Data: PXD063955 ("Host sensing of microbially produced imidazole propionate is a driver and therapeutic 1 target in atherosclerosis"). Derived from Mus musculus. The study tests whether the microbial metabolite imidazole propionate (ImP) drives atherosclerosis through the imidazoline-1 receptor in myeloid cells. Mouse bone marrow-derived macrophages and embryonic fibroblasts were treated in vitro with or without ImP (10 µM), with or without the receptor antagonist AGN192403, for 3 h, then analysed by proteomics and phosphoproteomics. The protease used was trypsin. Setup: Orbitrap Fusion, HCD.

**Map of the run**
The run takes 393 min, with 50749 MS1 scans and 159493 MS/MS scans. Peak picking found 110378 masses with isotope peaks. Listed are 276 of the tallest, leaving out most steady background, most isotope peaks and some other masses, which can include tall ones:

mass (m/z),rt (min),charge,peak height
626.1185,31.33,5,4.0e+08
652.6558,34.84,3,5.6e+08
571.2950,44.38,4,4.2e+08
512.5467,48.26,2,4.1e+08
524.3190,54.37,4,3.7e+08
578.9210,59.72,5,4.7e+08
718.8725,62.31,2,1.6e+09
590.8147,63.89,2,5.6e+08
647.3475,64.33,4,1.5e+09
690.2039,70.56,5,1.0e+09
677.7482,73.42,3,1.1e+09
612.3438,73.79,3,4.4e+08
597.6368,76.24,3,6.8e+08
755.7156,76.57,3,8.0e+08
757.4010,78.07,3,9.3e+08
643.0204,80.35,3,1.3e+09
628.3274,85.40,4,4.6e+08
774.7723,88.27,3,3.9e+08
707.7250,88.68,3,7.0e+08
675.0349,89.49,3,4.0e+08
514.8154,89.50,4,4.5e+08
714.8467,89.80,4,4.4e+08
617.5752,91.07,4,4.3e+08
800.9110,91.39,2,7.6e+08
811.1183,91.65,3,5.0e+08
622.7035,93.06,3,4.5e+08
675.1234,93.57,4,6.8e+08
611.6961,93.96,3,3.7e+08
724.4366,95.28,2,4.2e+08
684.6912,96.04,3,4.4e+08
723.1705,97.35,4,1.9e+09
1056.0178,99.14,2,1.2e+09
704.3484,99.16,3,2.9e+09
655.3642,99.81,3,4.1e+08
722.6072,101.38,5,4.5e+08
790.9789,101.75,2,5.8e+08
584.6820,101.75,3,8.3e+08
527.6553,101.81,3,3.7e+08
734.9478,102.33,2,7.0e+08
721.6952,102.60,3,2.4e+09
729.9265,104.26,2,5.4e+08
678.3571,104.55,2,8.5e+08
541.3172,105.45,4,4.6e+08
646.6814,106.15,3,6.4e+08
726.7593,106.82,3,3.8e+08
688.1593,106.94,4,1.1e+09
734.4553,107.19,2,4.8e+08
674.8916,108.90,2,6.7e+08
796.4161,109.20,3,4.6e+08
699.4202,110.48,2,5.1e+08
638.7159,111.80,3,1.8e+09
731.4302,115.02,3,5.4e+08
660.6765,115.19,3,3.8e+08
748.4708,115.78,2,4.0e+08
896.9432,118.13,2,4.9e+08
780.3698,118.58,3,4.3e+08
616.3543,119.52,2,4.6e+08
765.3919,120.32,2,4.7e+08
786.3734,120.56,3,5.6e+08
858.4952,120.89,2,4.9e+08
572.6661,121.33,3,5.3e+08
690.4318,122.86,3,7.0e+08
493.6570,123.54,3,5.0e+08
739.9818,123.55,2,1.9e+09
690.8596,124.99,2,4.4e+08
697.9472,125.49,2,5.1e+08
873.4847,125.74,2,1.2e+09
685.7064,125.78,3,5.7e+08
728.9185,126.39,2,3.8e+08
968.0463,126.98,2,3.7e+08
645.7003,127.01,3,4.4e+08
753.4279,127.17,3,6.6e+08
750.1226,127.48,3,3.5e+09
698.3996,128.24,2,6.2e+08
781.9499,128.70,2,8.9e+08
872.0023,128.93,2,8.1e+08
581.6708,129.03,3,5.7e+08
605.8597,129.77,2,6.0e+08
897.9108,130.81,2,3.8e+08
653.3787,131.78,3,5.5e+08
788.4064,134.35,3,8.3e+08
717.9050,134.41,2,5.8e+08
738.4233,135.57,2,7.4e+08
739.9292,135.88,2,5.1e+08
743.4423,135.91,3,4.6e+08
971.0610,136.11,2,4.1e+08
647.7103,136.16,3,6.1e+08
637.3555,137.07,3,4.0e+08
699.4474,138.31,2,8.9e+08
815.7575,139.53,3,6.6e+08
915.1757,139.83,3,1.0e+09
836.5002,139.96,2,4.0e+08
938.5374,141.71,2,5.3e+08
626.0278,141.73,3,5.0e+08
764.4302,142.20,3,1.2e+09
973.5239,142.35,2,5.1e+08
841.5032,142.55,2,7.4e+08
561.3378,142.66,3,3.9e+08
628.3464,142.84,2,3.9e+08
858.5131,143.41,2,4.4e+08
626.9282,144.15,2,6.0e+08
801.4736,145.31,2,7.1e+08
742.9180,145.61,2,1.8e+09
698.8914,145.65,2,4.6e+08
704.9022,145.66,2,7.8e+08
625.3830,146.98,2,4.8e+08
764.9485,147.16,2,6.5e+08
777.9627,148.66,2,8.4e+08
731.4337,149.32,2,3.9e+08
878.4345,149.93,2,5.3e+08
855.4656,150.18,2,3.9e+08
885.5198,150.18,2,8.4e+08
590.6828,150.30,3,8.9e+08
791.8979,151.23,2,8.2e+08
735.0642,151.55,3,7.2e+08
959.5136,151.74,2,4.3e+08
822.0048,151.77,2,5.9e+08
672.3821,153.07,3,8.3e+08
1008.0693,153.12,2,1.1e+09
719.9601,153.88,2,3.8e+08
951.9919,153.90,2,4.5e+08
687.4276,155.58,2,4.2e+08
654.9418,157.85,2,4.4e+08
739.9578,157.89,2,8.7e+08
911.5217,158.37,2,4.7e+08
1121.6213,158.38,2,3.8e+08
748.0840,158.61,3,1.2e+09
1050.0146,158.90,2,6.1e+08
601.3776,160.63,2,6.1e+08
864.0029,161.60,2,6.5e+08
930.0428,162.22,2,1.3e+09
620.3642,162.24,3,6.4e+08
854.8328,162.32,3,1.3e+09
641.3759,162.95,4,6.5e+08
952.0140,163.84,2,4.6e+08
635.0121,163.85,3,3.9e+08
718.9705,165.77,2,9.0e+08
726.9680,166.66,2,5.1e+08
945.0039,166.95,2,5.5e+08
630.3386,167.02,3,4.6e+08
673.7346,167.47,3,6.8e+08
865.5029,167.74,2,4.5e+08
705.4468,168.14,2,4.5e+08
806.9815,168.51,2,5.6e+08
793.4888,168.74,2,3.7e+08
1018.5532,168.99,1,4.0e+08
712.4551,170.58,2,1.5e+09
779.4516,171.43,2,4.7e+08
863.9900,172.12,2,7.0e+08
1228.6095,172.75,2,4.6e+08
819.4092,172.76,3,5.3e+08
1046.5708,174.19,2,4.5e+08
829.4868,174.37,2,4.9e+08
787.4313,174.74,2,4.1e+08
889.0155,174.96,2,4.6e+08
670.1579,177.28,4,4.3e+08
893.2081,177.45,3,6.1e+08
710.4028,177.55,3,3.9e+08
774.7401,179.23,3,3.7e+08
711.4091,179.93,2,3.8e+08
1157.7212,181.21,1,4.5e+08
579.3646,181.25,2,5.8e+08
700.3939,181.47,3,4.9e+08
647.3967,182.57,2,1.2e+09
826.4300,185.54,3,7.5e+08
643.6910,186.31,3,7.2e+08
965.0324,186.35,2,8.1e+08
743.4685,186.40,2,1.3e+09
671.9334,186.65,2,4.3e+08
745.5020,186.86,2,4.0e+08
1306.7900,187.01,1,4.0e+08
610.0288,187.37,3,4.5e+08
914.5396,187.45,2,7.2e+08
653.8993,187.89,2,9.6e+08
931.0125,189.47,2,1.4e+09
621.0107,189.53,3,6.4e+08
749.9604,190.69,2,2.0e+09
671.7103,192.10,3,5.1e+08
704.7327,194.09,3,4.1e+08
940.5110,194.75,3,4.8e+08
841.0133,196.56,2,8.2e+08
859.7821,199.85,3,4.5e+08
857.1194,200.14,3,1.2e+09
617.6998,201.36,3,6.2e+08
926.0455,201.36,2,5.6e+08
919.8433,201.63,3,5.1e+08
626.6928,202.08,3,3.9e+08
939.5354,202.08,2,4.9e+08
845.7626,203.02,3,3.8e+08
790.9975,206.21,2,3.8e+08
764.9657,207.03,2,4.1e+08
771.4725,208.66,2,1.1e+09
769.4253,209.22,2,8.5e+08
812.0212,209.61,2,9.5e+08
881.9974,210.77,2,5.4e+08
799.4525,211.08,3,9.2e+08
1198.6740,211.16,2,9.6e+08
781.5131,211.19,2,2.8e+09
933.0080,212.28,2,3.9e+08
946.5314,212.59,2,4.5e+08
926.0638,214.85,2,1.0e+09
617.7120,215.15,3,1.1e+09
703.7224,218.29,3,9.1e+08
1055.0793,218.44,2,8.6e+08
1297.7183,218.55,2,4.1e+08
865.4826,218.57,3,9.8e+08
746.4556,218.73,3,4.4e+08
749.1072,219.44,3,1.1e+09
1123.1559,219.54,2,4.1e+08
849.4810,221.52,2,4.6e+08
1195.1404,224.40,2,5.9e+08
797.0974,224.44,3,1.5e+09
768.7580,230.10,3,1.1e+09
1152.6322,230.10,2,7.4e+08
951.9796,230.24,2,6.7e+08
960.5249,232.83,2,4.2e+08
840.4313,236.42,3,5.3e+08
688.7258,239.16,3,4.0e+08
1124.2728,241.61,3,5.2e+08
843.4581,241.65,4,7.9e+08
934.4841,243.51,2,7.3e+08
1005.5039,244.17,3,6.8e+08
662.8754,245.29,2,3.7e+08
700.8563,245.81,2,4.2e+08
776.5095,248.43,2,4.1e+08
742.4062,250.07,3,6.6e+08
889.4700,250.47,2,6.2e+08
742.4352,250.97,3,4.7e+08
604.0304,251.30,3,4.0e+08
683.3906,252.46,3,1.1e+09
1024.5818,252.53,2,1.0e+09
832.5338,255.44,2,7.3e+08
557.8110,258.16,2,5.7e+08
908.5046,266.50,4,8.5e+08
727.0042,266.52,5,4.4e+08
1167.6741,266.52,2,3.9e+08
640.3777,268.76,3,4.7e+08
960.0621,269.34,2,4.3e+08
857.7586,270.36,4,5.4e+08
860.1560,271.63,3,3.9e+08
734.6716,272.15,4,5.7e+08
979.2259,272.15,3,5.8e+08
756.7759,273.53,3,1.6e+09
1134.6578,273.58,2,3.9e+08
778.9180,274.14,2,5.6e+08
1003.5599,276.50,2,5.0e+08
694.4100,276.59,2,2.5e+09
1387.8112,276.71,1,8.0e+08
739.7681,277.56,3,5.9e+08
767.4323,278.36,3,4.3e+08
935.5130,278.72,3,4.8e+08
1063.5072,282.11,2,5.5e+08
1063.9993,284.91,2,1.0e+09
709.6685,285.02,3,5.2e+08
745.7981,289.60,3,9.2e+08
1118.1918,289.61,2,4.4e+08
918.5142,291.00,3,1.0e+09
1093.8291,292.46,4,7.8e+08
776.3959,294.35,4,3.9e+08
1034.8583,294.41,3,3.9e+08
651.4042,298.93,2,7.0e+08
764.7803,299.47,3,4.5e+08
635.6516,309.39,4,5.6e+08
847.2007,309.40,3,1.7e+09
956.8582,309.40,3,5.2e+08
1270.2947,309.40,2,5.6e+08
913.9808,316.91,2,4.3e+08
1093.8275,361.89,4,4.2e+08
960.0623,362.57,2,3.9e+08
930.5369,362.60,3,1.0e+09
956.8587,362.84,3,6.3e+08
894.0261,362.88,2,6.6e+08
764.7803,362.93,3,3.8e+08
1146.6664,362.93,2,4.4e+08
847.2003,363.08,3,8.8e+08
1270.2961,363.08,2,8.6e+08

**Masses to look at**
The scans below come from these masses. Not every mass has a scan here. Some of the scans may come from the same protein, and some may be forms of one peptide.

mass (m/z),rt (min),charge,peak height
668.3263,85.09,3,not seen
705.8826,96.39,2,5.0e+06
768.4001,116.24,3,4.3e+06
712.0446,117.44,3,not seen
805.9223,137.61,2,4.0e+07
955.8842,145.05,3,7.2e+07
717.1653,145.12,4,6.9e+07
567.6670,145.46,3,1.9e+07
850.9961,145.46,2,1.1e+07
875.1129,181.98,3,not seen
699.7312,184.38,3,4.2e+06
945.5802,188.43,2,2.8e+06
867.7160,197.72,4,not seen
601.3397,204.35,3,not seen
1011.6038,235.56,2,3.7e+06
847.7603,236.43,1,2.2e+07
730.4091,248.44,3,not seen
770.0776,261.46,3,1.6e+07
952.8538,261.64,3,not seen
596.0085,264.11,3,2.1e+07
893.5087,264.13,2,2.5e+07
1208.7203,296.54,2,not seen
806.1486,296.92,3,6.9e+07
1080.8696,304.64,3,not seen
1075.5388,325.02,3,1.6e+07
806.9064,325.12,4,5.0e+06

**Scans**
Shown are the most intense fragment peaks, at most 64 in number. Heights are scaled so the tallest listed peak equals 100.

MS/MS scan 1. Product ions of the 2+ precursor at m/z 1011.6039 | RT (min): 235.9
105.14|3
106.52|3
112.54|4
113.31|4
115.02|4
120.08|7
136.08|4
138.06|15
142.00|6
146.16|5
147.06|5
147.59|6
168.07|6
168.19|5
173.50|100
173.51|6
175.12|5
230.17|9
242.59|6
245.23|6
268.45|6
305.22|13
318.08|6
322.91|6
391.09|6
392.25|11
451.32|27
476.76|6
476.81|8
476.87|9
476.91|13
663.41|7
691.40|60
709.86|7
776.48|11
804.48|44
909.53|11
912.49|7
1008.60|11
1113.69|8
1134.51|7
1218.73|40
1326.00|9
Likeliest peptide: [+304.2071]-SLGEIPIVESEIK[+304.2071]
Probability correct: 99%
Competing matches: none in contention
Protein: Coatomer subunit beta (Copb1, Q9JIF7)
Assignments: 305.22 -> whole tag, 392.25 -> b_1, 451.32 -> y_1, 691.40 -> b_4, 776.48 -> a_5, 804.48 -> b_5, 909.53 -> y_5, 1008.60 -> y_6, 1113.69 -> b_8, 1218.73 -> y_8

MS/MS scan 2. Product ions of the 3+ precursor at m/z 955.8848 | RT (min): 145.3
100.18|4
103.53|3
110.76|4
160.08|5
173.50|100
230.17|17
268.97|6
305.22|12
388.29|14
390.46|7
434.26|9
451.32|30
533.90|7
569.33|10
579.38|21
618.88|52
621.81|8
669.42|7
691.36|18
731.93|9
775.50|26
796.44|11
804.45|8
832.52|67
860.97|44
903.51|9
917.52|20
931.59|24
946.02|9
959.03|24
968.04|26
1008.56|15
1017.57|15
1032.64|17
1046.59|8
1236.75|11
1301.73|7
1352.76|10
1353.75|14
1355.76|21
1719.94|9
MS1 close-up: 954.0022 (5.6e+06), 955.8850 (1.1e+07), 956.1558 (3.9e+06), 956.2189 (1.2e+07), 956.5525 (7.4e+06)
Likeliest peptide: [+304.2071]-EAGELK[+304.2071]PEEEITVGPVQK[+304.2071]
Probability correct: 99%
Competing matches: none in contention
Protein: Coatomer subunit beta (Copb1, Q9JIF7)
Assignments: 305.22 -> whole tag, 434.26 -> b_1, 451.32 -> y_1, 579.38 -> y_2, 618.88 -> b_6++, 691.36 -> b_4, 731.93 -> b_8++, 775.50 -> y_4, 796.44 -> b_9++, 804.45 -> b_5, 832.52 -> y_5, 860.97 -> b_10++, 917.52 -> b_11++, 931.59 -> y_6, 959.03 -> b_12-H2O++, 968.04 -> b_12++, 1008.56 -> b_13-H2O++, 1017.57 -> b_13++, 1032.64 -> y_7, 1236.75 -> b_6

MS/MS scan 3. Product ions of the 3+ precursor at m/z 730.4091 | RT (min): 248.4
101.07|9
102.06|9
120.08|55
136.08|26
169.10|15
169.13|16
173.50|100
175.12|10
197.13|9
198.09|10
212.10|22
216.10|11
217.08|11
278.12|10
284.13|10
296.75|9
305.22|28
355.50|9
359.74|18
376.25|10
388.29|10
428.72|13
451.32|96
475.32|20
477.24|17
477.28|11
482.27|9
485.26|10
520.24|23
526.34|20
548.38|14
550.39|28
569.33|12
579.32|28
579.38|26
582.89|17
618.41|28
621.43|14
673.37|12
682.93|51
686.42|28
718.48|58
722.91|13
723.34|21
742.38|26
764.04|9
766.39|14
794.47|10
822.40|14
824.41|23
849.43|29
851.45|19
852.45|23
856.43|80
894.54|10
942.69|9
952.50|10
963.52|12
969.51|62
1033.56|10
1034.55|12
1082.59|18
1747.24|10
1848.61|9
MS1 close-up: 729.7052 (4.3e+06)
Likeliest peptide: not identified

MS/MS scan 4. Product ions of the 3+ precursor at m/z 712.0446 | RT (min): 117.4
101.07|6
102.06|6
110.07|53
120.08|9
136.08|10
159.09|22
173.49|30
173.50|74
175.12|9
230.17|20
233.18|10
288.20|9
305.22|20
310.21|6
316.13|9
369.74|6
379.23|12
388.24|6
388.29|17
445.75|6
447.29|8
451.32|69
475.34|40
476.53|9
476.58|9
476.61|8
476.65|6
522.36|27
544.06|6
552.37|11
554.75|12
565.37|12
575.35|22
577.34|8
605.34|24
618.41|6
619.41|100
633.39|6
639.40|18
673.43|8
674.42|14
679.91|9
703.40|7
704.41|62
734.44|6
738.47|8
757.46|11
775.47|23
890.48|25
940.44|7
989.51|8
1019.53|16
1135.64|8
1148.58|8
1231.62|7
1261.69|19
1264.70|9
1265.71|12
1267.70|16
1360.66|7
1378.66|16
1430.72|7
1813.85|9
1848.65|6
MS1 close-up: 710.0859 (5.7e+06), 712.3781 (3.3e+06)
Likeliest peptide: [+304.2071]-GGWVWEETEHPAK[+304.2071]
Probability correct: 99%
Competing matches: none in contention
Protein: Pseudouridylate synthase 1 homolog (Pus1, Q9WU56)
Assignments: 102.06 -> Imm-E, 110.07 -> Imm-H, 159.09 -> Imm-W, 305.22 -> whole tag, 310.21 -> y_3++, 316.13 -> int WE, 451.32 -> y_1, 522.36 -> y_2, 577.34 -> a_3, 605.34 -> b_3, 619.41 -> y_3, 704.41 -> b_4, 738.47 -> y_4-H2O, 890.48 -> b_5, 1019.53 -> b_6, 1148.58 -> b_7, 1360.66 -> b_9-H2O, 1378.66 -> b_9, 1430.72 -> y_9

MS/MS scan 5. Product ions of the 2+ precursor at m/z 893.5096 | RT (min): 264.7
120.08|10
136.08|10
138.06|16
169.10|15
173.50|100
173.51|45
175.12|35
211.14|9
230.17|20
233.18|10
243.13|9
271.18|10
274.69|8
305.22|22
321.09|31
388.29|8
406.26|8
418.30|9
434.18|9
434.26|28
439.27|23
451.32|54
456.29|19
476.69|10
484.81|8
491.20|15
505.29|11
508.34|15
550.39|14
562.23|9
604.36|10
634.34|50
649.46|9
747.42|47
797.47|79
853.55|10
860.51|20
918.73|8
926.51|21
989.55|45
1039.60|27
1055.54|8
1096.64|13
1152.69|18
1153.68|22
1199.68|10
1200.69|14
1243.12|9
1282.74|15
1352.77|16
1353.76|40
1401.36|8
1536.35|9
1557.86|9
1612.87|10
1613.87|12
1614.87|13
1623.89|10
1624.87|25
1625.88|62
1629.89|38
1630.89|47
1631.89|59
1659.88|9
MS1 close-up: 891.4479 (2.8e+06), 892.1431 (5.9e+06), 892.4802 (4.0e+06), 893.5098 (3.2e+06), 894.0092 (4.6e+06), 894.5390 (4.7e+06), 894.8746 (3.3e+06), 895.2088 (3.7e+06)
Likeliest peptide: [+304.2071]-EAELLEPLMPAIR
Probability correct: 99%
Competing matches: none in contention
Protein: Coatomer subunit beta (Copb1, Q9JIF7)
Assignments: 175.12 -> y_1, 271.18 -> y_2-NH3, 305.22 -> whole tag, 406.26 -> a_1, 434.26 -> b_1, 439.27 -> y_4-NH3, 456.29 -> y_4, 505.29 -> b_2, 634.34 -> b_3, 747.42 -> b_4, 797.47 -> y_7, 860.51 -> b_5, 926.51 -> y_8, 989.55 -> b_6, 1039.60 -> y_9, 1152.69 -> y_10, 1153.68 -> y_10 isotope, 1199.68 -> b_8, 1352.77 -> y_12

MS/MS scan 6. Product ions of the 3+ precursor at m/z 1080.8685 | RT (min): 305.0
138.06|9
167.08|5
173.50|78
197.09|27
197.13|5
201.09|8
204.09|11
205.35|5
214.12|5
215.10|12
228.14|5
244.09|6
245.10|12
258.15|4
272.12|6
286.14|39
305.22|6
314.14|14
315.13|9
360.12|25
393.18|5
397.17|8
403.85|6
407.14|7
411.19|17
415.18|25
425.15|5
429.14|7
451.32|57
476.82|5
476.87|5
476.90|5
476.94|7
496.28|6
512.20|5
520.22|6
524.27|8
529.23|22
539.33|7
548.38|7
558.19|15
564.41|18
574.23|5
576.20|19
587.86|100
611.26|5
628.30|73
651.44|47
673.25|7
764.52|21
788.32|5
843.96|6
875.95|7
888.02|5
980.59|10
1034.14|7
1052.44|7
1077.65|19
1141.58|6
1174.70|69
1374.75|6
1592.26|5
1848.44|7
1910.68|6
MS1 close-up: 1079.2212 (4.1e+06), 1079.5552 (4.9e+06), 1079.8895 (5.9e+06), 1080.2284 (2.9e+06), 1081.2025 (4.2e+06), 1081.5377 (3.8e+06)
Likeliest peptide: [+42.0106]-TAAENVC[+57.0215]YTLINVPM[+15.9949]DSEPPSEISLK[+304.2071]
Probability correct: 99%
Competing matches: none in contention
Protein: Coatomer subunit beta (Copb1, Q9JIF7)
Assignments: 197.09 -> b_2-H2O, 197.13 -> int VP, 201.09 -> int AE, 214.12 -> int NV, 215.10 -> b_2, 228.14 -> int IN, 244.09 -> int EN, 245.10 -> int PM[+15.9949], 258.15 -> a_3, 272.12 -> int AAE, 286.14 -> b_3, 305.22 -> whole tag, 314.14 -> int SEP, 315.13 -> int AEN, 360.12 -> int PM[+15.9949]D, 397.17 -> b_4-H2O, 407.14 -> int C[+57.0215]YT-H2O, 411.19 -> int SEPP, 415.18 -> b_4, 425.15 -> int C[+57.0215]YT, 451.32 -> y_1, 512.20 -> b_5-NH3, 524.27 -> int PPSEI, 529.23 -> b_5, 539.33 -> y_7++, 564.41 -> y_2, 576.20 -> int PM[+15.9949]DSE, 587.86 -> y_8++, 611.26 -> b_6-NH3, 628.30 -> b_6, 651.44 -> y_3, 673.25 -> int PM[+15.9949]DSEP, 764.52 -> y_4, 788.32 -> b_7, 980.59 -> y_6, 1052.44 -> b_9, 1077.65 -> y_7, 1174.70 -> y_8

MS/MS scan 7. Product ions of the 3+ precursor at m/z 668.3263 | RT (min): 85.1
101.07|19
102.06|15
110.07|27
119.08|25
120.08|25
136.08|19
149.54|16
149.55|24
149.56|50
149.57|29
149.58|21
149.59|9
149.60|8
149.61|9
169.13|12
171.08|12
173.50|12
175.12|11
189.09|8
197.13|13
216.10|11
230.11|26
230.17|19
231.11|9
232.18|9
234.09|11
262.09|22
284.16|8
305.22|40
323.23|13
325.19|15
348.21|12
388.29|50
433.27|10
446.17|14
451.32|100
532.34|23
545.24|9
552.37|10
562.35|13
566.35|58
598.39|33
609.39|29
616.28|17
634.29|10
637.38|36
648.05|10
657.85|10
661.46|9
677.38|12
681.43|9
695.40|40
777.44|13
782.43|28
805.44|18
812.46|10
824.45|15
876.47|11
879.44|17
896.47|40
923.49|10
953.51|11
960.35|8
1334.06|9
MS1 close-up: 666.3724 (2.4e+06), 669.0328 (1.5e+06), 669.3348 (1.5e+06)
Likeliest peptide: no reliable match

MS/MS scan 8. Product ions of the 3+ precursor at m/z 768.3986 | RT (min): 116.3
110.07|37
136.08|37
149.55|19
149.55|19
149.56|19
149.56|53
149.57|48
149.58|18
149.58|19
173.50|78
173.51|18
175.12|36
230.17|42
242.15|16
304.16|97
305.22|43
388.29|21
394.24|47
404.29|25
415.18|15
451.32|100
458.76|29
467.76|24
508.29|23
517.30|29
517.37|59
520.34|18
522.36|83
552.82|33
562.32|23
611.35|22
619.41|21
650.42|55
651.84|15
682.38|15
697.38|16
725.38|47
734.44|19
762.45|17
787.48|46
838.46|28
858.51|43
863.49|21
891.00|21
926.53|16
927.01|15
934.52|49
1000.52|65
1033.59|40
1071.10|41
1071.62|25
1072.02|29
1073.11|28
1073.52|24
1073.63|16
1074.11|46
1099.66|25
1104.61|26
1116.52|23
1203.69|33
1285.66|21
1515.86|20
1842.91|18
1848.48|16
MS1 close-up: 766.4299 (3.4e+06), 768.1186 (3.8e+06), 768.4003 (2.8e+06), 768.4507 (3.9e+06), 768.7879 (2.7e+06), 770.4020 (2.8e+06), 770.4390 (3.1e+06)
Likeliest peptide: [+304.2071]-EQYIYPTIVSTERDER
Probability correct: 90%
Competing matches: none in contention
Protein: Pseudouridylate synthase 1 homolog (Pus1, Q9WU56)
Assignments: 136.08 -> Imm-Y, 175.12 -> y_1, 304.16 -> y_2, 305.22 -> whole tag, 562.32 -> b_2, 651.84 -> y_11++, 697.38 -> a_3, 725.38 -> b_3, 838.46 -> b_4, 1000.52 -> b_14++

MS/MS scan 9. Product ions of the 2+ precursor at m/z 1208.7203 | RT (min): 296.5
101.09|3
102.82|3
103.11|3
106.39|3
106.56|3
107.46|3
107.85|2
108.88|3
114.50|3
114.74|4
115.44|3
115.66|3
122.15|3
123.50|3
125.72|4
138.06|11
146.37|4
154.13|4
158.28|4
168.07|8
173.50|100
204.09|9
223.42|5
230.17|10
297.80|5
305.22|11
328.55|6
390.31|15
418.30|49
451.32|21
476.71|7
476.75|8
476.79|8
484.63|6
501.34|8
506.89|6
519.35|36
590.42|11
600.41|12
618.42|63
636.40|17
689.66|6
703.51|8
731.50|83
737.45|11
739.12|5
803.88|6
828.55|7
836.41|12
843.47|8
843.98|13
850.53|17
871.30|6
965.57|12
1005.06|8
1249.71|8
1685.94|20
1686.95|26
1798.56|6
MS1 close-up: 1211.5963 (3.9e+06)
Likeliest peptide: [+304.2071]-LTVLPPELGNLDLTGQK[+304.2071]
Probability correct: 99%
Competing matches: none in contention
Protein: Ras suppressor protein 1 (Rsu1, Q01730)
Assignments: 305.22 -> whole tag, 390.31 -> a_1, 418.30 -> b_1, 451.32 -> y_1, 501.34 -> b_2-H2O, 519.35 -> b_2, 590.42 -> a_3, 600.41 -> b_3-H2O, 618.42 -> b_3, 636.40 -> y_3, 703.51 -> a_4, 731.50 -> b_4, 737.45 -> y_4, 828.55 -> b_5, 843.47 -> y_13++, 843.98 -> y_13++ isotope, 850.53 -> y_5, 965.57 -> y_6, 1249.71 -> y_9, 1685.94 -> y_13, 1686.95 -> y_13 isotope

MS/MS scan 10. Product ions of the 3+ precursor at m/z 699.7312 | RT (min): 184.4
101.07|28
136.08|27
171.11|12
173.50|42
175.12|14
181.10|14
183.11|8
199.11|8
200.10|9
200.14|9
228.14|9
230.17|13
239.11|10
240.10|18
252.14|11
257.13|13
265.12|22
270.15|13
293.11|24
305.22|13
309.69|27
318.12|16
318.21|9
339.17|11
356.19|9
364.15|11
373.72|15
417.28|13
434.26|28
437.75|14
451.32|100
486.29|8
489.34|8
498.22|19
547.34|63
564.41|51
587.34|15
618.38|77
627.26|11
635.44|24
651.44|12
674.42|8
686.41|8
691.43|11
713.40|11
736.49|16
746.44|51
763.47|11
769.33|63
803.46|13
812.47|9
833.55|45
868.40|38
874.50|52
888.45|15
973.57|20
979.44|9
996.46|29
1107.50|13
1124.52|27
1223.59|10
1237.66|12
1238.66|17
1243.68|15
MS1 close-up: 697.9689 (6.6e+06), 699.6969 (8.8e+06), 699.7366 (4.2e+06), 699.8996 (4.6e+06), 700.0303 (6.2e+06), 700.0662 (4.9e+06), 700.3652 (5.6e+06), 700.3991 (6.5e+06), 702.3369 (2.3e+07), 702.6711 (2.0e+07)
Likeliest peptide: YEAAGTLVTLSSAPTAIK[+304.2071]
Probability correct: 90%
Competing matches: none in contention
Protein: Coatomer subunit beta (Copb1, Q9JIF7)
Assignments: 136.08 -> Imm-Y, 200.10 -> int AAG, 252.14 -> int APT-H2O, 265.12 -> a_2, 270.15 -> int APT, 293.11 -> b_2, 305.22 -> whole tag, 364.15 -> b_3, 417.28 -> y_5++, 451.32 -> y_1, 564.41 -> y_2, 635.44 -> y_3, 736.49 -> y_4, 833.55 -> y_5, 888.45 -> b_9-H2O

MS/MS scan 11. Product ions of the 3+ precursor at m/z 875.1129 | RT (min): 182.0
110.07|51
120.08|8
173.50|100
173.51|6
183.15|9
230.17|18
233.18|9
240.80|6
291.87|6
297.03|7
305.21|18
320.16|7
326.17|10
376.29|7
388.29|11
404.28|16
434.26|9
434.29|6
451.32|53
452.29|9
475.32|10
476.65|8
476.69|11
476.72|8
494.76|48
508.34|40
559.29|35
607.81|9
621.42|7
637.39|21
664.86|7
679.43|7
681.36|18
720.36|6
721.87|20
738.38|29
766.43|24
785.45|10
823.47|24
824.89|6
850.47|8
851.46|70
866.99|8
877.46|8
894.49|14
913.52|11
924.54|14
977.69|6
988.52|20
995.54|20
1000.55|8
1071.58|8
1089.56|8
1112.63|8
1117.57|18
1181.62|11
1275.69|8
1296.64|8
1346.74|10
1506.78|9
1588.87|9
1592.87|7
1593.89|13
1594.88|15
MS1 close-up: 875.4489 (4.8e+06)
Likeliest peptide: [+304.2071]-FGGDGLHEPLDWTQEEGK[+304.2071]
Probability correct: 99%
Competing matches: none in contention
Protein: Pseudouridylate synthase 1 homolog (Pus1, Q9WU56)
Assignments: 110.07 -> Imm-H, 120.08 -> Imm-F, 305.21 -> whole tag, 326.17 -> int PLD, 434.29 -> y_1-NH3, 451.32 -> y_1, 452.29 -> b_1, 494.76 -> b_7++, 508.34 -> y_2, 559.29 -> b_8++, 607.81 -> b_9++, 637.39 -> y_3, 681.36 -> b_4, 720.36 -> b_5-H2O, 721.87 -> b_11++, 738.38 -> b_5, 766.43 -> y_4, 823.47 -> a_6, 851.46 -> b_6, 877.46 -> y_5-NH3, 894.49 -> y_5, 988.52 -> b_7, 995.54 -> y_6, 1117.57 -> b_8, 1181.62 -> y_7, 1296.64 -> y_8, 1506.78 -> y_10
Probable second peptide in the scan: [+304.2071]-VAYFQSALDK[+304.2071] (2+, m/z 875.51): 475.32 -> b_2, 679.43 -> y_3, 785.45 -> b_4, 913.52 -> b_5, 1071.58 -> b_7, 1112.63 -> y_7, 1275.69 -> y_8, 1346.74 -> y_9

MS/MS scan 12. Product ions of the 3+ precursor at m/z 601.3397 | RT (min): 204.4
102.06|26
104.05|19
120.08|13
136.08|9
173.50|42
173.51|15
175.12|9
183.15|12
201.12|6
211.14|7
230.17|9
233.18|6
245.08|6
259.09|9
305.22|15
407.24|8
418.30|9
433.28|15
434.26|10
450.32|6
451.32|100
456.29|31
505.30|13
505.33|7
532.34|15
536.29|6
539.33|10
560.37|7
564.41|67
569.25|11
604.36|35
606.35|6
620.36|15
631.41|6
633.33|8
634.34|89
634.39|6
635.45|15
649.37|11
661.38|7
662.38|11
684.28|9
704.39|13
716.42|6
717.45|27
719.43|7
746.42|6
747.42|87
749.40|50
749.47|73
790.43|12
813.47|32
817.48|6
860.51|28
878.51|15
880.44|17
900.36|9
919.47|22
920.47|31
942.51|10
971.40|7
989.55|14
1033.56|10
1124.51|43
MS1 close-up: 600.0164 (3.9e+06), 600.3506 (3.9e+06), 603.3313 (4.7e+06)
Compared with scan 5, this peptide measures about 15.99 Da heavier. Shared peaks include that scan's b_1, b_2, b_3, b_4, b_5, b_6, y_1 and y_4. Moved by the same mass: that scan's y_7 to 813.47, y_8 to 942.51.
Likeliest peptide: [+304.2071]-EAELLEPLM[+15.9949]PAIR
Probability correct: 99%
Competing matches: none in contention
Protein: Coatomer subunit beta (Copb1, Q9JIF7)
Assignments: 102.06 -> Imm-E, 104.05 -> Imm-M, 175.12 -> y_1, 305.22 -> whole tag, 407.24 -> y_7++, 434.26 -> b_1, 456.29 -> y_4, 505.30 -> b_2, 539.33 -> y_5-CH4SO, 606.35 -> a_3, 634.34 -> b_3, 649.37 -> y_11++, 716.42 -> y_6, 719.43 -> a_4, 747.42 -> b_4, 749.47 -> y_7-CH4SO, 813.47 -> y_7, 860.51 -> b_5, 878.51 -> y_8-CH4SO, 942.51 -> y_8, 989.55 -> b_6
Probable second peptide in the scan: [+304.2071]-QVEEEIMALK[+304.2071] (3+, m/z 600.01): 451.32 -> y_1, 532.34 -> b_2, 564.41 -> y_2, 635.45 -> y_3, 661.38 -> b_3, 790.43 -> b_4, 919.47 -> b_5

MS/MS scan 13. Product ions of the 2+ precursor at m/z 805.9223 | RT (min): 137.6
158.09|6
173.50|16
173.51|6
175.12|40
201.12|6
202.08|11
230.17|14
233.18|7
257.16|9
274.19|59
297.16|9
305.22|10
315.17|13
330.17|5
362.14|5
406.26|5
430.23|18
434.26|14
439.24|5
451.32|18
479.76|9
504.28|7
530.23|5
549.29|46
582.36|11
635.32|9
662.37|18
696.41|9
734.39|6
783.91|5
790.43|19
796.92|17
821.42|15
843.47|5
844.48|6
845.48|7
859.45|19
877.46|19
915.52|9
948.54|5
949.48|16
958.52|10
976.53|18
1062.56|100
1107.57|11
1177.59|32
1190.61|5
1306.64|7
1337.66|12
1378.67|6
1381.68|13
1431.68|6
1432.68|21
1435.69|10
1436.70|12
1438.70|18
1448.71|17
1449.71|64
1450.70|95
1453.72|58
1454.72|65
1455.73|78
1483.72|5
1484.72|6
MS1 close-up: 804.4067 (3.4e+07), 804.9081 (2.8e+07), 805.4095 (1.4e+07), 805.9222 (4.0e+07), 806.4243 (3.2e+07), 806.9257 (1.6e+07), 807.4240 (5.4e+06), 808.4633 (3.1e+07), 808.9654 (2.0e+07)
Likeliest peptide: [+304.2071]-EDIQSVMTEVR
Probability correct: 99%
Competing matches: none in contention
Protein: Coatomer subunit beta (Copb1, Q9JIF7)
Assignments: 158.09 -> y_1-NH3, 175.12 -> y_1, 257.16 -> y_2-NH3, 274.19 -> y_2, 297.16 -> int QSV-H2O, 305.22 -> whole tag, 315.17 -> int QSV, 330.17 -> int TEV, 362.14 -> int MTE, 406.26 -> a_1, 434.26 -> b_1, 504.28 -> y_4, 549.29 -> b_2, 635.32 -> y_5, 662.37 -> b_3, 734.39 -> y_6, 790.43 -> b_4, 796.92 -> precursor-H2O++, 821.42 -> y_7, 859.45 -> b_5-H2O, 877.46 -> b_5, 948.54 -> a_6, 949.48 -> y_8, 958.52 -> b_6-H2O, 976.53 -> b_6, 1062.56 -> y_9, 1107.57 -> b_7, 1177.59 -> y_10, 1190.61 -> b_8-H2O, 1337.66 -> b_9

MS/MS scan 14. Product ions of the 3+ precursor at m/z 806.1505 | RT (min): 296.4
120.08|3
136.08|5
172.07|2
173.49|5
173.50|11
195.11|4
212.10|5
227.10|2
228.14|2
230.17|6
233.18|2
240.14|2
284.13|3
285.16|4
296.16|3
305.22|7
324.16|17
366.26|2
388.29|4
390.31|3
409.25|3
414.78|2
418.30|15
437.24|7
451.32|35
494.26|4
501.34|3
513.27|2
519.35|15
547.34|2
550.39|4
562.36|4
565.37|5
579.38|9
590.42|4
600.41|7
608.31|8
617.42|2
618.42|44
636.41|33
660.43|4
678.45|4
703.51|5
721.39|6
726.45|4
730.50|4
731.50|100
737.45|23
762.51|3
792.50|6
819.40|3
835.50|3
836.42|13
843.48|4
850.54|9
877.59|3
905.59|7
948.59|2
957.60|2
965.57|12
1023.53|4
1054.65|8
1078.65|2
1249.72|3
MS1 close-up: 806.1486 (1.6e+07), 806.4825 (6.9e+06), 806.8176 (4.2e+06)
Same neutral mass as scan 9, in a different charge state and at about the same time. Shared peaks include that scan's b_4, y_1, y_3, y_4, y_5, y_6, y_9 and y_13++.
Likeliest peptide: [+304.2071]-LTVLPPELGNLDLTGQK[+304.2071]
Probability correct: 99%
Competing matches: none in contention
Protein: Ras suppressor protein 1 (Rsu1, Q01730)
Assignments: 172.07 -> int GN, 195.11 -> int PP, 227.10 -> int PE, 228.14 -> int NL, 285.16 -> int LGN, 305.22 -> whole tag, 324.16 -> int PPE, 390.31 -> a_1, 418.30 -> b_1, 437.24 -> int LPPE, 451.32 -> y_1, 494.26 -> int PPELG, 501.34 -> b_2-H2O, 519.35 -> b_2, 562.36 -> y_2-NH3, 579.38 -> y_2, 590.42 -> a_3, 600.41 -> b_3-H2O, 608.31 -> int PPELGN, 618.42 -> b_3, 636.41 -> y_3, 703.51 -> a_4, 731.50 -> b_4, 737.45 -> y_4, 843.48 -> y_13++, 850.54 -> y_5, 965.57 -> y_6, 1054.65 -> b_7, 1078.65 -> y_7, 1249.72 -> y_9

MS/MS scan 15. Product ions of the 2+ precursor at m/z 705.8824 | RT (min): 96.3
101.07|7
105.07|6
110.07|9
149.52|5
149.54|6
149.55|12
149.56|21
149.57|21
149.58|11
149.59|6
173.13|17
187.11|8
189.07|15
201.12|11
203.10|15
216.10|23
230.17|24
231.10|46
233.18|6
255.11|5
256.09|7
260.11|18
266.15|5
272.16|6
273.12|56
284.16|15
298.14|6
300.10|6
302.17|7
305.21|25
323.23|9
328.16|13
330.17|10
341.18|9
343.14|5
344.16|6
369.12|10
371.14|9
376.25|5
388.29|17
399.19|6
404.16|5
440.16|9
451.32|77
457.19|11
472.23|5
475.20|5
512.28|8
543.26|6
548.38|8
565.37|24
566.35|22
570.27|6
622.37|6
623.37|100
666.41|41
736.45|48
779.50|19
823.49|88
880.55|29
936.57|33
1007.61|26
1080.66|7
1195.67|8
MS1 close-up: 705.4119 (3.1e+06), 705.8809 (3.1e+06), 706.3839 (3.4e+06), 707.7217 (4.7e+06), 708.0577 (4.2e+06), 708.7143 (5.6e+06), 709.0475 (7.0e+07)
Likeliest peptide: SQGMALSLGDK[+304.2071]
Probability correct: 99%
Competing matches: none in contention
Protein: Coatomer subunit beta (Copb1, Q9JIF7)
Assignments: 101.07 -> Imm-Q, 173.13 -> int LS-CO, 189.07 -> int GM, 201.12 -> int LS, 216.10 -> b_2, 255.11 -> b_3-H2O, 256.09 -> b_3-NH3, 260.11 -> int GMA, 272.16 -> int ALS, 273.12 -> b_3, 305.21 -> whole tag, 404.16 -> b_4, 451.32 -> y_1, 457.19 -> b_5-H2O, 475.20 -> b_5, 566.35 -> y_2, 570.27 -> b_6-H2O, 623.37 -> y_3, 736.45 -> y_4, 823.49 -> y_5, 936.57 -> y_6, 1007.61 -> y_7, 1195.67 -> y_9

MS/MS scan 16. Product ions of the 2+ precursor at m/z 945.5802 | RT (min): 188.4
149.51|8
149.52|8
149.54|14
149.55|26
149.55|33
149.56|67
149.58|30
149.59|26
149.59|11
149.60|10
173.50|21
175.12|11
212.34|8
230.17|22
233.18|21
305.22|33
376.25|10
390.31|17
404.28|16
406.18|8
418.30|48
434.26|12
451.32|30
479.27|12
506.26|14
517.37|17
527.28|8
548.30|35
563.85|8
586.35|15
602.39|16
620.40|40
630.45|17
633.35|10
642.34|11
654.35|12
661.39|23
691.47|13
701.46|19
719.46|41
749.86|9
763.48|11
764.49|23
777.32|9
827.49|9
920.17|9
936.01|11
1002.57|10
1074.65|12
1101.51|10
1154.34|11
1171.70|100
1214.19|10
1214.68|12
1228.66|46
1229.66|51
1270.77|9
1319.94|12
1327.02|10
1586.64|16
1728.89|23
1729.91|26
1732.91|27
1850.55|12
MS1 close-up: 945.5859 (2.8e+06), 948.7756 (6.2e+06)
Likeliest peptide: [+304.2071]-LTTVPPNVAELK[+304.2071]
Probability correct: 99%
Competing matches: none in contention
Protein: Ras suppressor protein 1 (Rsu1, Q01730)
Assignments: 305.22 -> whole tag, 390.31 -> a_1, 418.30 -> b_1, 451.32 -> y_1, 586.35 -> y_8++, 602.39 -> b_3-H2O, 620.40 -> b_3, 691.47 -> a_4, 701.46 -> b_4-H2O, 719.46 -> b_4, 764.49 -> y_4, 1074.65 -> y_7, 1171.70 -> y_8, 1270.77 -> y_9

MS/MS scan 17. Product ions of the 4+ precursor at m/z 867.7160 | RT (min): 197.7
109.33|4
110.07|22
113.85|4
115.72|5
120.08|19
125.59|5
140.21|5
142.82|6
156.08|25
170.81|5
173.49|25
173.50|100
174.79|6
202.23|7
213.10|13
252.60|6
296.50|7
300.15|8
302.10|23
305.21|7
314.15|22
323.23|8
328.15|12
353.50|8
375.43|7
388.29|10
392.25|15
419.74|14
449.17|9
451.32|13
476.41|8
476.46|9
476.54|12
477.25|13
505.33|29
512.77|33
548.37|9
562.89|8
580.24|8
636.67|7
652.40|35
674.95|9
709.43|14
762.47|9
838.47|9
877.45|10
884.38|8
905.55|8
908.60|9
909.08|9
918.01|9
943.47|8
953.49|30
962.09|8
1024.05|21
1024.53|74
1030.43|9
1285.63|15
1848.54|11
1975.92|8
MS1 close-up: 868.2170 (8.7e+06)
Likeliest peptide: [+304.2071]-SIFGEDALANVSIEK[+304.2071]PVHQGPDAAVTGH
Probability correct: 90%
Competing matches: none in contention
Protein: Coatomer subunit beta (Copb1, Q9JIF7)
Assignments: 110.07 -> Imm-H, 120.08 -> Imm-F, 156.08 -> y_1, 213.10 -> y_2, 300.15 -> int DAL, 302.10 -> int GED, 305.21 -> whole tag, 314.15 -> y_3, 392.25 -> b_1, 449.17 -> int FGED, 505.33 -> b_2, 652.40 -> b_3, 709.43 -> b_4, 762.47 -> int SIEK[+304.2071], 838.47 -> b_5, 953.49 -> b_6, 1024.05 -> y_17++, 1024.53 -> b_7, 1285.63 -> y_13

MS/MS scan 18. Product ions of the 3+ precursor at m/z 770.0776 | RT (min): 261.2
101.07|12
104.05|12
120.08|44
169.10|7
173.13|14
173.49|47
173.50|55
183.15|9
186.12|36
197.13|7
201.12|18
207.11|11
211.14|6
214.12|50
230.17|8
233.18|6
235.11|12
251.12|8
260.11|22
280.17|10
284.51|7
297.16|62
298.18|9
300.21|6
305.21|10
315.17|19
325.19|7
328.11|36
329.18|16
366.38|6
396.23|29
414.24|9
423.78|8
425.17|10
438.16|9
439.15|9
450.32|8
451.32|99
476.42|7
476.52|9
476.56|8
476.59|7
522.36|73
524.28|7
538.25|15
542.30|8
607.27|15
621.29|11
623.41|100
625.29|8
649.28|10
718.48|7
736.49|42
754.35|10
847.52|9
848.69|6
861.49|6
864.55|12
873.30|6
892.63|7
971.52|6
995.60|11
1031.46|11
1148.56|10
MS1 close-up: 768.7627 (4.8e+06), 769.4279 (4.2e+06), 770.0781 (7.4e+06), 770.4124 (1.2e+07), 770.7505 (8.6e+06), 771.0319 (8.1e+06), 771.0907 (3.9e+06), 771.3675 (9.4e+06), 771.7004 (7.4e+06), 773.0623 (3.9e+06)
Likeliest peptide: NVTVQPDDPISFMQLTAK[+304.2071]
Probability correct: 99%
Competing matches: none in contention
Protein: Coatomer subunit beta (Copb1, Q9JIF7)
Assignments: 101.07 -> Imm-Q, 104.05 -> Imm-M, 120.08 -> Imm-F, 173.13 -> int VT-CO, 183.15 -> int PI-CO, 186.12 -> a_2, 201.12 -> int VT, 207.11 -> int SF-CO, 211.14 -> int PI, 214.12 -> b_2, 235.11 -> int SF, 260.11 -> int MQ, 280.17 -> int PIS-H2O, 297.16 -> b_3-H2O, 298.18 -> int PIS, 305.21 -> whole tag, 315.17 -> b_3, 325.19 -> int VQP, 328.11 -> int PDD, 329.18 -> int TVQ, 396.23 -> b_4-H2O, 414.24 -> b_4, 423.78 -> y_5-H2O++, 425.17 -> int PDDP, 451.32 -> y_1, 522.36 -> y_2, 524.28 -> b_5-H2O, 538.25 -> int PDDPI, 542.30 -> b_5, 623.41 -> y_3, 625.29 -> int PDDPIS, 718.48 -> y_4-H2O, 736.49 -> y_4, 847.52 -> y_5-NH3, 864.55 -> y_5, 995.60 -> y_6, 1148.56 -> b_11-H2O

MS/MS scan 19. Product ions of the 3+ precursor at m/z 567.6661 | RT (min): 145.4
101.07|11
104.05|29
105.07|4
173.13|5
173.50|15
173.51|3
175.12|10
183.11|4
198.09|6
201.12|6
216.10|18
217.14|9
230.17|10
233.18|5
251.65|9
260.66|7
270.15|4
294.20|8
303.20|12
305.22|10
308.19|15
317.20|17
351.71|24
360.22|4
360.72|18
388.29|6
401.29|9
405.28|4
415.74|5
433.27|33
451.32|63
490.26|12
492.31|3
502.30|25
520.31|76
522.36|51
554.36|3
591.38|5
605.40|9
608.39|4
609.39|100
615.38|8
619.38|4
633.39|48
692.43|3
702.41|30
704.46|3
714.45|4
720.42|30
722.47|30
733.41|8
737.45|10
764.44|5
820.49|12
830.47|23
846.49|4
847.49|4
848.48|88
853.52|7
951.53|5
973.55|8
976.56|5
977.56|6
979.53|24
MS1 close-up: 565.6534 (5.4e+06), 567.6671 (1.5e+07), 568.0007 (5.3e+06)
Likeliest peptide: [+304.2071]-QSLSQMLSAK[+304.2071]
Probability correct: 99%
Competing matches: none in contention
Protein: Coatomer subunit beta (Copb1, Q9JIF7)
Assignments: 101.07 -> Imm-Q, 104.05 -> Imm-M, 173.13 -> int SL-CO, 183.11 -> int SL-H2O, 198.09 -> int SQ-H2O, 201.12 -> int SL, 216.10 -> int SQ, 305.22 -> whole tag, 405.28 -> a_1, 433.27 -> b_1, 451.32 -> y_1, 492.31 -> a_2, 502.30 -> b_2-H2O, 520.31 -> b_2, 522.36 -> y_2, 591.38 -> y_3-H2O, 605.40 -> a_3, 609.39 -> y_3, 615.38 -> b_3-H2O, 633.39 -> b_3, 692.43 -> a_4, 702.41 -> b_4-H2O, 704.46 -> y_4-H2O, 720.42 -> b_4, 722.47 -> y_4, 820.49 -> a_5, 830.47 -> b_5-H2O, 848.48 -> b_5, 853.52 -> y_5, 951.53 -> a_6, 979.53 -> b_6
Probable second peptide in the scan: [+304.2071]-DVVDLLR (2+, m/z 567.35): 175.12 -> y_1, 401.29 -> y_3, 714.45 -> y_6, 733.41 -> b_4, 846.49 -> b_5

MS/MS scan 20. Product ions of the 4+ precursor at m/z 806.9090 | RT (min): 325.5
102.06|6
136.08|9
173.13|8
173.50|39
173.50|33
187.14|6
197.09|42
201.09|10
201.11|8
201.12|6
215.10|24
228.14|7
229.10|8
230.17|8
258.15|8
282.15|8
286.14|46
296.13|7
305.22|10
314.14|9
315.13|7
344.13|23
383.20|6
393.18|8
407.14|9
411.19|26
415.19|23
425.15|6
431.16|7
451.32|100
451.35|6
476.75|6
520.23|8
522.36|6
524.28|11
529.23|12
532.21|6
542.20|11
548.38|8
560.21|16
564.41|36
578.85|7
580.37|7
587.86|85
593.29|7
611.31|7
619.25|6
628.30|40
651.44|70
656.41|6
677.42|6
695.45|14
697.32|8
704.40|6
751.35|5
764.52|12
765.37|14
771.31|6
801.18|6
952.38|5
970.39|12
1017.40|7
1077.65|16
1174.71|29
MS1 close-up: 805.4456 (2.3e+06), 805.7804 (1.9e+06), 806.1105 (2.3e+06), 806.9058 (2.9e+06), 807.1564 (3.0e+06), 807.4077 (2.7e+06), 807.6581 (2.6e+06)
Compared with scan 6, this peptide measures about 15.98 Da lighter. Shared peaks include that scan's b_6, y_1, y_2, y_3, y_4, y_7, y_8 and y_8++.
Likeliest peptide: [+42.0106]-TAAENVC[+57.0215]YTLINVPMDSEPPSEISLK[+304.2071]
Probability correct: 90%
Competing matches: none in contention
Protein: Coatomer subunit beta (Copb1, Q9JIF7)
Assignments: 102.06 -> Imm-E, 136.08 -> Imm-Y, 173.13 -> int IS-CO, 197.09 -> b_2-H2O, 201.09 -> int AE, 201.11 -> int PM-CO, 201.12 -> int IS, 215.10 -> b_2, 228.14 -> int IN, 229.10 -> int PM, 258.15 -> a_3, 282.15 -> int PPS, 286.14 -> b_3, 296.13 -> int SEP-H2O, 305.22 -> whole tag, 314.14 -> int SEP, 315.13 -> int AEN, 344.13 -> int PMD, 407.14 -> int C[+57.0215]YT-H2O, 411.19 -> int SEPP, 415.19 -> b_4, 425.15 -> int C[+57.0215]YT, 431.16 -> int PMDS, 451.32 -> y_1, 524.28 -> int PPSEI, 529.23 -> b_5, 560.21 -> int PMDSE, 564.41 -> y_2, 578.85 -> y_8-H2O++, 587.86 -> y_8++, 611.31 -> int PPSEIS, 628.30 -> b_6, 651.44 -> y_3, 764.52 -> y_4, 771.31 -> b_7-NH3, 1077.65 -> y_7, 1174.71 -> y_8

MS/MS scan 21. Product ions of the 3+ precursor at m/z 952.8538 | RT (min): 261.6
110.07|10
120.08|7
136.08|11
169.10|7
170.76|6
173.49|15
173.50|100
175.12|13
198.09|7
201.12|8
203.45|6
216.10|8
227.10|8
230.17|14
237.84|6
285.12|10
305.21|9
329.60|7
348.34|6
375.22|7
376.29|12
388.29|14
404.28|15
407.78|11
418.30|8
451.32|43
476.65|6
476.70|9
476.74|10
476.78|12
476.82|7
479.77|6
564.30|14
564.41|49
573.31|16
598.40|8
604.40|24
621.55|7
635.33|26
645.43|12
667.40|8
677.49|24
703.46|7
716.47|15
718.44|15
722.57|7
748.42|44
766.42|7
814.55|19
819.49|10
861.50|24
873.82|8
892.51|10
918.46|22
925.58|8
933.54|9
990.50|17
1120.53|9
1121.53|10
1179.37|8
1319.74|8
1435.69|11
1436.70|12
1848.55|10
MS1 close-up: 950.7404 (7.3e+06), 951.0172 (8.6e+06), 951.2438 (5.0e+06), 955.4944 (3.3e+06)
Likeliest peptide: [+304.2071]-VTVNTNM[+15.9949]TDLNDYLQHILK[+304.2071]
Probability correct: 99%
Competing matches: none in contention
Protein: Coatomer subunit beta (Copb1, Q9JIF7)
Assignments: 110.07 -> Imm-H, 136.08 -> Imm-Y, 305.21 -> whole tag, 376.29 -> a_1, 404.28 -> b_1, 407.78 -> y_4++, 451.32 -> y_1, 564.41 -> y_2, 604.40 -> b_3, 667.40 -> y_8++, 677.49 -> y_3, 718.44 -> b_4, 814.55 -> y_4, 819.49 -> b_5, 925.58 -> y_5-NH3, 933.54 -> b_6

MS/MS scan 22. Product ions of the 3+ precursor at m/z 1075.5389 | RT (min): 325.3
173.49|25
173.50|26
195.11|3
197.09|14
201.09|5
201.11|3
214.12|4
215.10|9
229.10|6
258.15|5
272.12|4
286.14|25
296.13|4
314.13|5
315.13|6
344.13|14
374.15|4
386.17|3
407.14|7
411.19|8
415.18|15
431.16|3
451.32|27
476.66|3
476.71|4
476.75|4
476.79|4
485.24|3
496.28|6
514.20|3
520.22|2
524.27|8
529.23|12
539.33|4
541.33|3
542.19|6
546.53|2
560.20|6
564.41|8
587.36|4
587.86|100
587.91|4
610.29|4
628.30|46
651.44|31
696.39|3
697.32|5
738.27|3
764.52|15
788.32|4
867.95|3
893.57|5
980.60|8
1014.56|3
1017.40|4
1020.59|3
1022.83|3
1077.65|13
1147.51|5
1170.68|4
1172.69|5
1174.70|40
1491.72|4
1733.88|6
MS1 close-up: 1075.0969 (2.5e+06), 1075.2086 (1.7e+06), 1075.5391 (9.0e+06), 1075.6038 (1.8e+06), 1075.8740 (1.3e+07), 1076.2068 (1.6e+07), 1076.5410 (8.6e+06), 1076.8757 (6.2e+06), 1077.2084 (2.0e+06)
Same neutral mass as scan 20, in a different charge state and at about the same time. Recurring here: scan 20's b_6, y_1, y_2, y_3, y_4, y_7, y_8 and y_8++.
Likeliest peptide: [+42.0106]-TAAENVC[+57.0215]YTLINVPMDSEPPSEISLK[+304.2071]
Probability correct: 99%
Competing matches: none in contention
Protein: Coatomer subunit beta (Copb1, Q9JIF7)
Assignments: 195.11 -> int PP, 197.09 -> b_2-H2O, 201.09 -> int AE, 201.11 -> int PM-CO, 214.12 -> int NV, 215.10 -> b_2, 229.10 -> int PM, 258.15 -> a_3, 272.12 -> int AAE, 286.14 -> b_3, 296.13 -> int SEP-H2O, 314.13 -> int SEP, 315.13 -> int AEN, 344.13 -> int PMD, 374.15 -> int NVC[+57.0215], 386.17 -> int AAEN, 411.19 -> int SEPP, 415.18 -> b_4, 431.16 -> int PMDS, 451.32 -> y_1, 524.27 -> int PPSEI, 529.23 -> b_5, 539.33 -> y_7++, 560.20 -> int PMDSE, 564.41 -> y_2, 587.86 -> y_8++, 610.29 -> b_6-H2O, 628.30 -> b_6, 651.44 -> y_3, 764.52 -> y_4, 788.32 -> b_7, 893.57 -> y_5, 980.60 -> y_6, 1077.65 -> y_7, 1147.51 -> b_10-H2O, 1174.70 -> y_8, 1491.72 -> b_13

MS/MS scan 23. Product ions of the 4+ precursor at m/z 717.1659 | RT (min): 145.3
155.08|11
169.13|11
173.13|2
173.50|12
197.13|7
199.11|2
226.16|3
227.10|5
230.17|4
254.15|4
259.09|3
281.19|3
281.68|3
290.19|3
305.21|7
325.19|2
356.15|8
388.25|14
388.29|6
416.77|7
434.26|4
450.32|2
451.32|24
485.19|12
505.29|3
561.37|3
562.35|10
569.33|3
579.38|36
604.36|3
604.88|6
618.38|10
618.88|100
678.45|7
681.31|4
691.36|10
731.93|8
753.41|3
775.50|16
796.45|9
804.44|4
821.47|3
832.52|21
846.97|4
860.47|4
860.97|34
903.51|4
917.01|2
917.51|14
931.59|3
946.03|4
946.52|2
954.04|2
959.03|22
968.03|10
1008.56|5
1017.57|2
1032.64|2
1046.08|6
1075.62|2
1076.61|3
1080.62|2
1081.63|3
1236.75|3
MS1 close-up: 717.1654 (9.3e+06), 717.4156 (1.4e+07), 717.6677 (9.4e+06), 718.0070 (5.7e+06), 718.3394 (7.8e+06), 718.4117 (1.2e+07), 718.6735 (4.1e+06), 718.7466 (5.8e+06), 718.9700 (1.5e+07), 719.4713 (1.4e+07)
Same neutral mass as scan 2, in a different charge state and at about the same time. The peaks in common include scan 2's b_12++, b_13++, y_1, y_2, y_4, y_5, y_6 and y_7.
Likeliest peptide: [+304.2071]-EAGELK[+304.2071]PEEEITVGPVQK[+304.2071]
Probability correct: 99%
Competing matches: none in contention
Protein: Coatomer subunit beta (Copb1, Q9JIF7)
Assignments: 155.08 -> int GP, 169.13 -> int PV-CO, 197.13 -> int PV, 199.11 -> int PE-CO, 227.10 -> int PE, 254.15 -> int VGP, 259.09 -> int EE, 281.68 -> y_2-NH3++, 290.19 -> y_2++, 305.21 -> whole tag, 325.19 -> int PVQ, 356.15 -> int PEE, 388.25 -> y_4++, 416.77 -> y_5++, 434.26 -> b_1, 451.32 -> y_1, 485.19 -> int PEEE, 505.29 -> b_2, 561.37 -> y_2-H2O, 562.35 -> y_2-NH3, 579.38 -> y_2, 618.88 -> b_6++, 678.45 -> y_3, 691.36 -> b_4, 731.93 -> b_8++, 775.50 -> y_4, 796.45 -> b_9++, 804.44 -> b_5, 832.52 -> y_5, 860.97 -> b_10++, 917.51 -> b_11++, 931.59 -> y_6, 959.03 -> b_12-H2O++, 968.03 -> b_12++, 1008.56 -> b_13-H2O++, 1017.57 -> b_13++, 1032.64 -> y_7, 1046.08 -> b_14++, 1236.75 -> b_6

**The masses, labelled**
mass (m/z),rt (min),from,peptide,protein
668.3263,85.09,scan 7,no label,-
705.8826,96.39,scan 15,SQGMALSLGDK[+304.2071],Copb1
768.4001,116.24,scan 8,[+304.2071]-EQYIYPTIVSTERDER,Pus1
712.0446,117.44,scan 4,[+304.2071]-GGWVWEETEHPAK[+304.2071],Pus1
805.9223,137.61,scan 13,[+304.2071]-EDIQSVMTEVR,Copb1
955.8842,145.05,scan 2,[+304.2071]-EAGELK[+304.2071]PEEEITVGPVQK[+304.2071],Copb1
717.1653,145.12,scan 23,[+304.2071]-EAGELK[+304.2071]PEEEITVGPVQK[+304.2071],Copb1
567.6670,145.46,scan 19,[+304.2071]-QSLSQMLSAK[+304.2071],Copb1
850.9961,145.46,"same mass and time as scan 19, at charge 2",[+304.2071]-QSLSQMLSAK[+304.2071],Copb1
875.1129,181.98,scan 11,[+304.2071]-FGGDGLHEPLDWTQEEGK[+304.2071],Pus1
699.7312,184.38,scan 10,YEAAGTLVTLSSAPTAIK[+304.2071],Copb1
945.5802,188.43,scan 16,[+304.2071]-LTTVPPNVAELK[+304.2071],Rsu1
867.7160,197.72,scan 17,[+304.2071]-SIFGEDALANVSIEK[+304.2071]PVHQGPDAAVTGH,Copb1
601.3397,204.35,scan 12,[+304.2071]-EAELLEPLM[+15.9949]PAIR,Copb1
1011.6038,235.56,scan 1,[+304.2071]-SLGEIPIVESEIK[+304.2071],Copb1
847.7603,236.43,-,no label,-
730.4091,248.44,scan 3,no label,-
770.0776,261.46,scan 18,NVTVQPDDPISFMQLTAK[+304.2071],Copb1
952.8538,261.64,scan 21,[+304.2071]-VTVNTNM[+15.9949]TDLNDYLQHILK[+304.2071],Copb1
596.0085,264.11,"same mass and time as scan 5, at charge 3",[+304.2071]-EAELLEPLMPAIR,Copb1
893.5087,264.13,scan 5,[+304.2071]-EAELLEPLMPAIR,Copb1
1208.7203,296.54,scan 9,[+304.2071]-LTVLPPELGNLDLTGQK[+304.2071],Rsu1
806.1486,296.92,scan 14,[+304.2071]-LTVLPPELGNLDLTGQK[+304.2071],Rsu1
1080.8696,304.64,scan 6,[+42.0106]-TAAENVC[+57.0215]YTLINVPM[+15.9949]DSEPPSEISLK[+304.2071],Copb1
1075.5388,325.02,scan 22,[+42.0106]-TAAENVC[+57.0215]YTLINVPMDSEPPSEISLK[+304.2071],Copb1
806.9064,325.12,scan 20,[+42.0106]-TAAENVC[+57.0215]YTLINVPMDSEPPSEISLK[+304.2071],Copb1

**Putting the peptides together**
- Scans 1, 2, 5, 6, 10, 12, 13, 15, 17, 18, 19, 20, 21, 22 and 23: 11 peptides of Coatomer subunit beta (Copb1, Q9JIF7). These scans cover residues 2-27, 129-141, 262-279, 470-480, 482-494, 496-513, 637-646, 662-679, 853-871, 899-926 and 933-943 of its 953 residues.
- Scans 4, 8 and 11: 3 peptides of Pseudouridylate synthase 1 homolog (Pus1, Q9WU56). These scans cover residues 51-63, 343-360 and 366-381 of its 423 residues.
- Scans 9, 14 and 16: 2 peptides of Ras suppressor protein 1 (Rsu1, Q01730). These scans cover residues 52-63 and 192-208 of its 277 residues.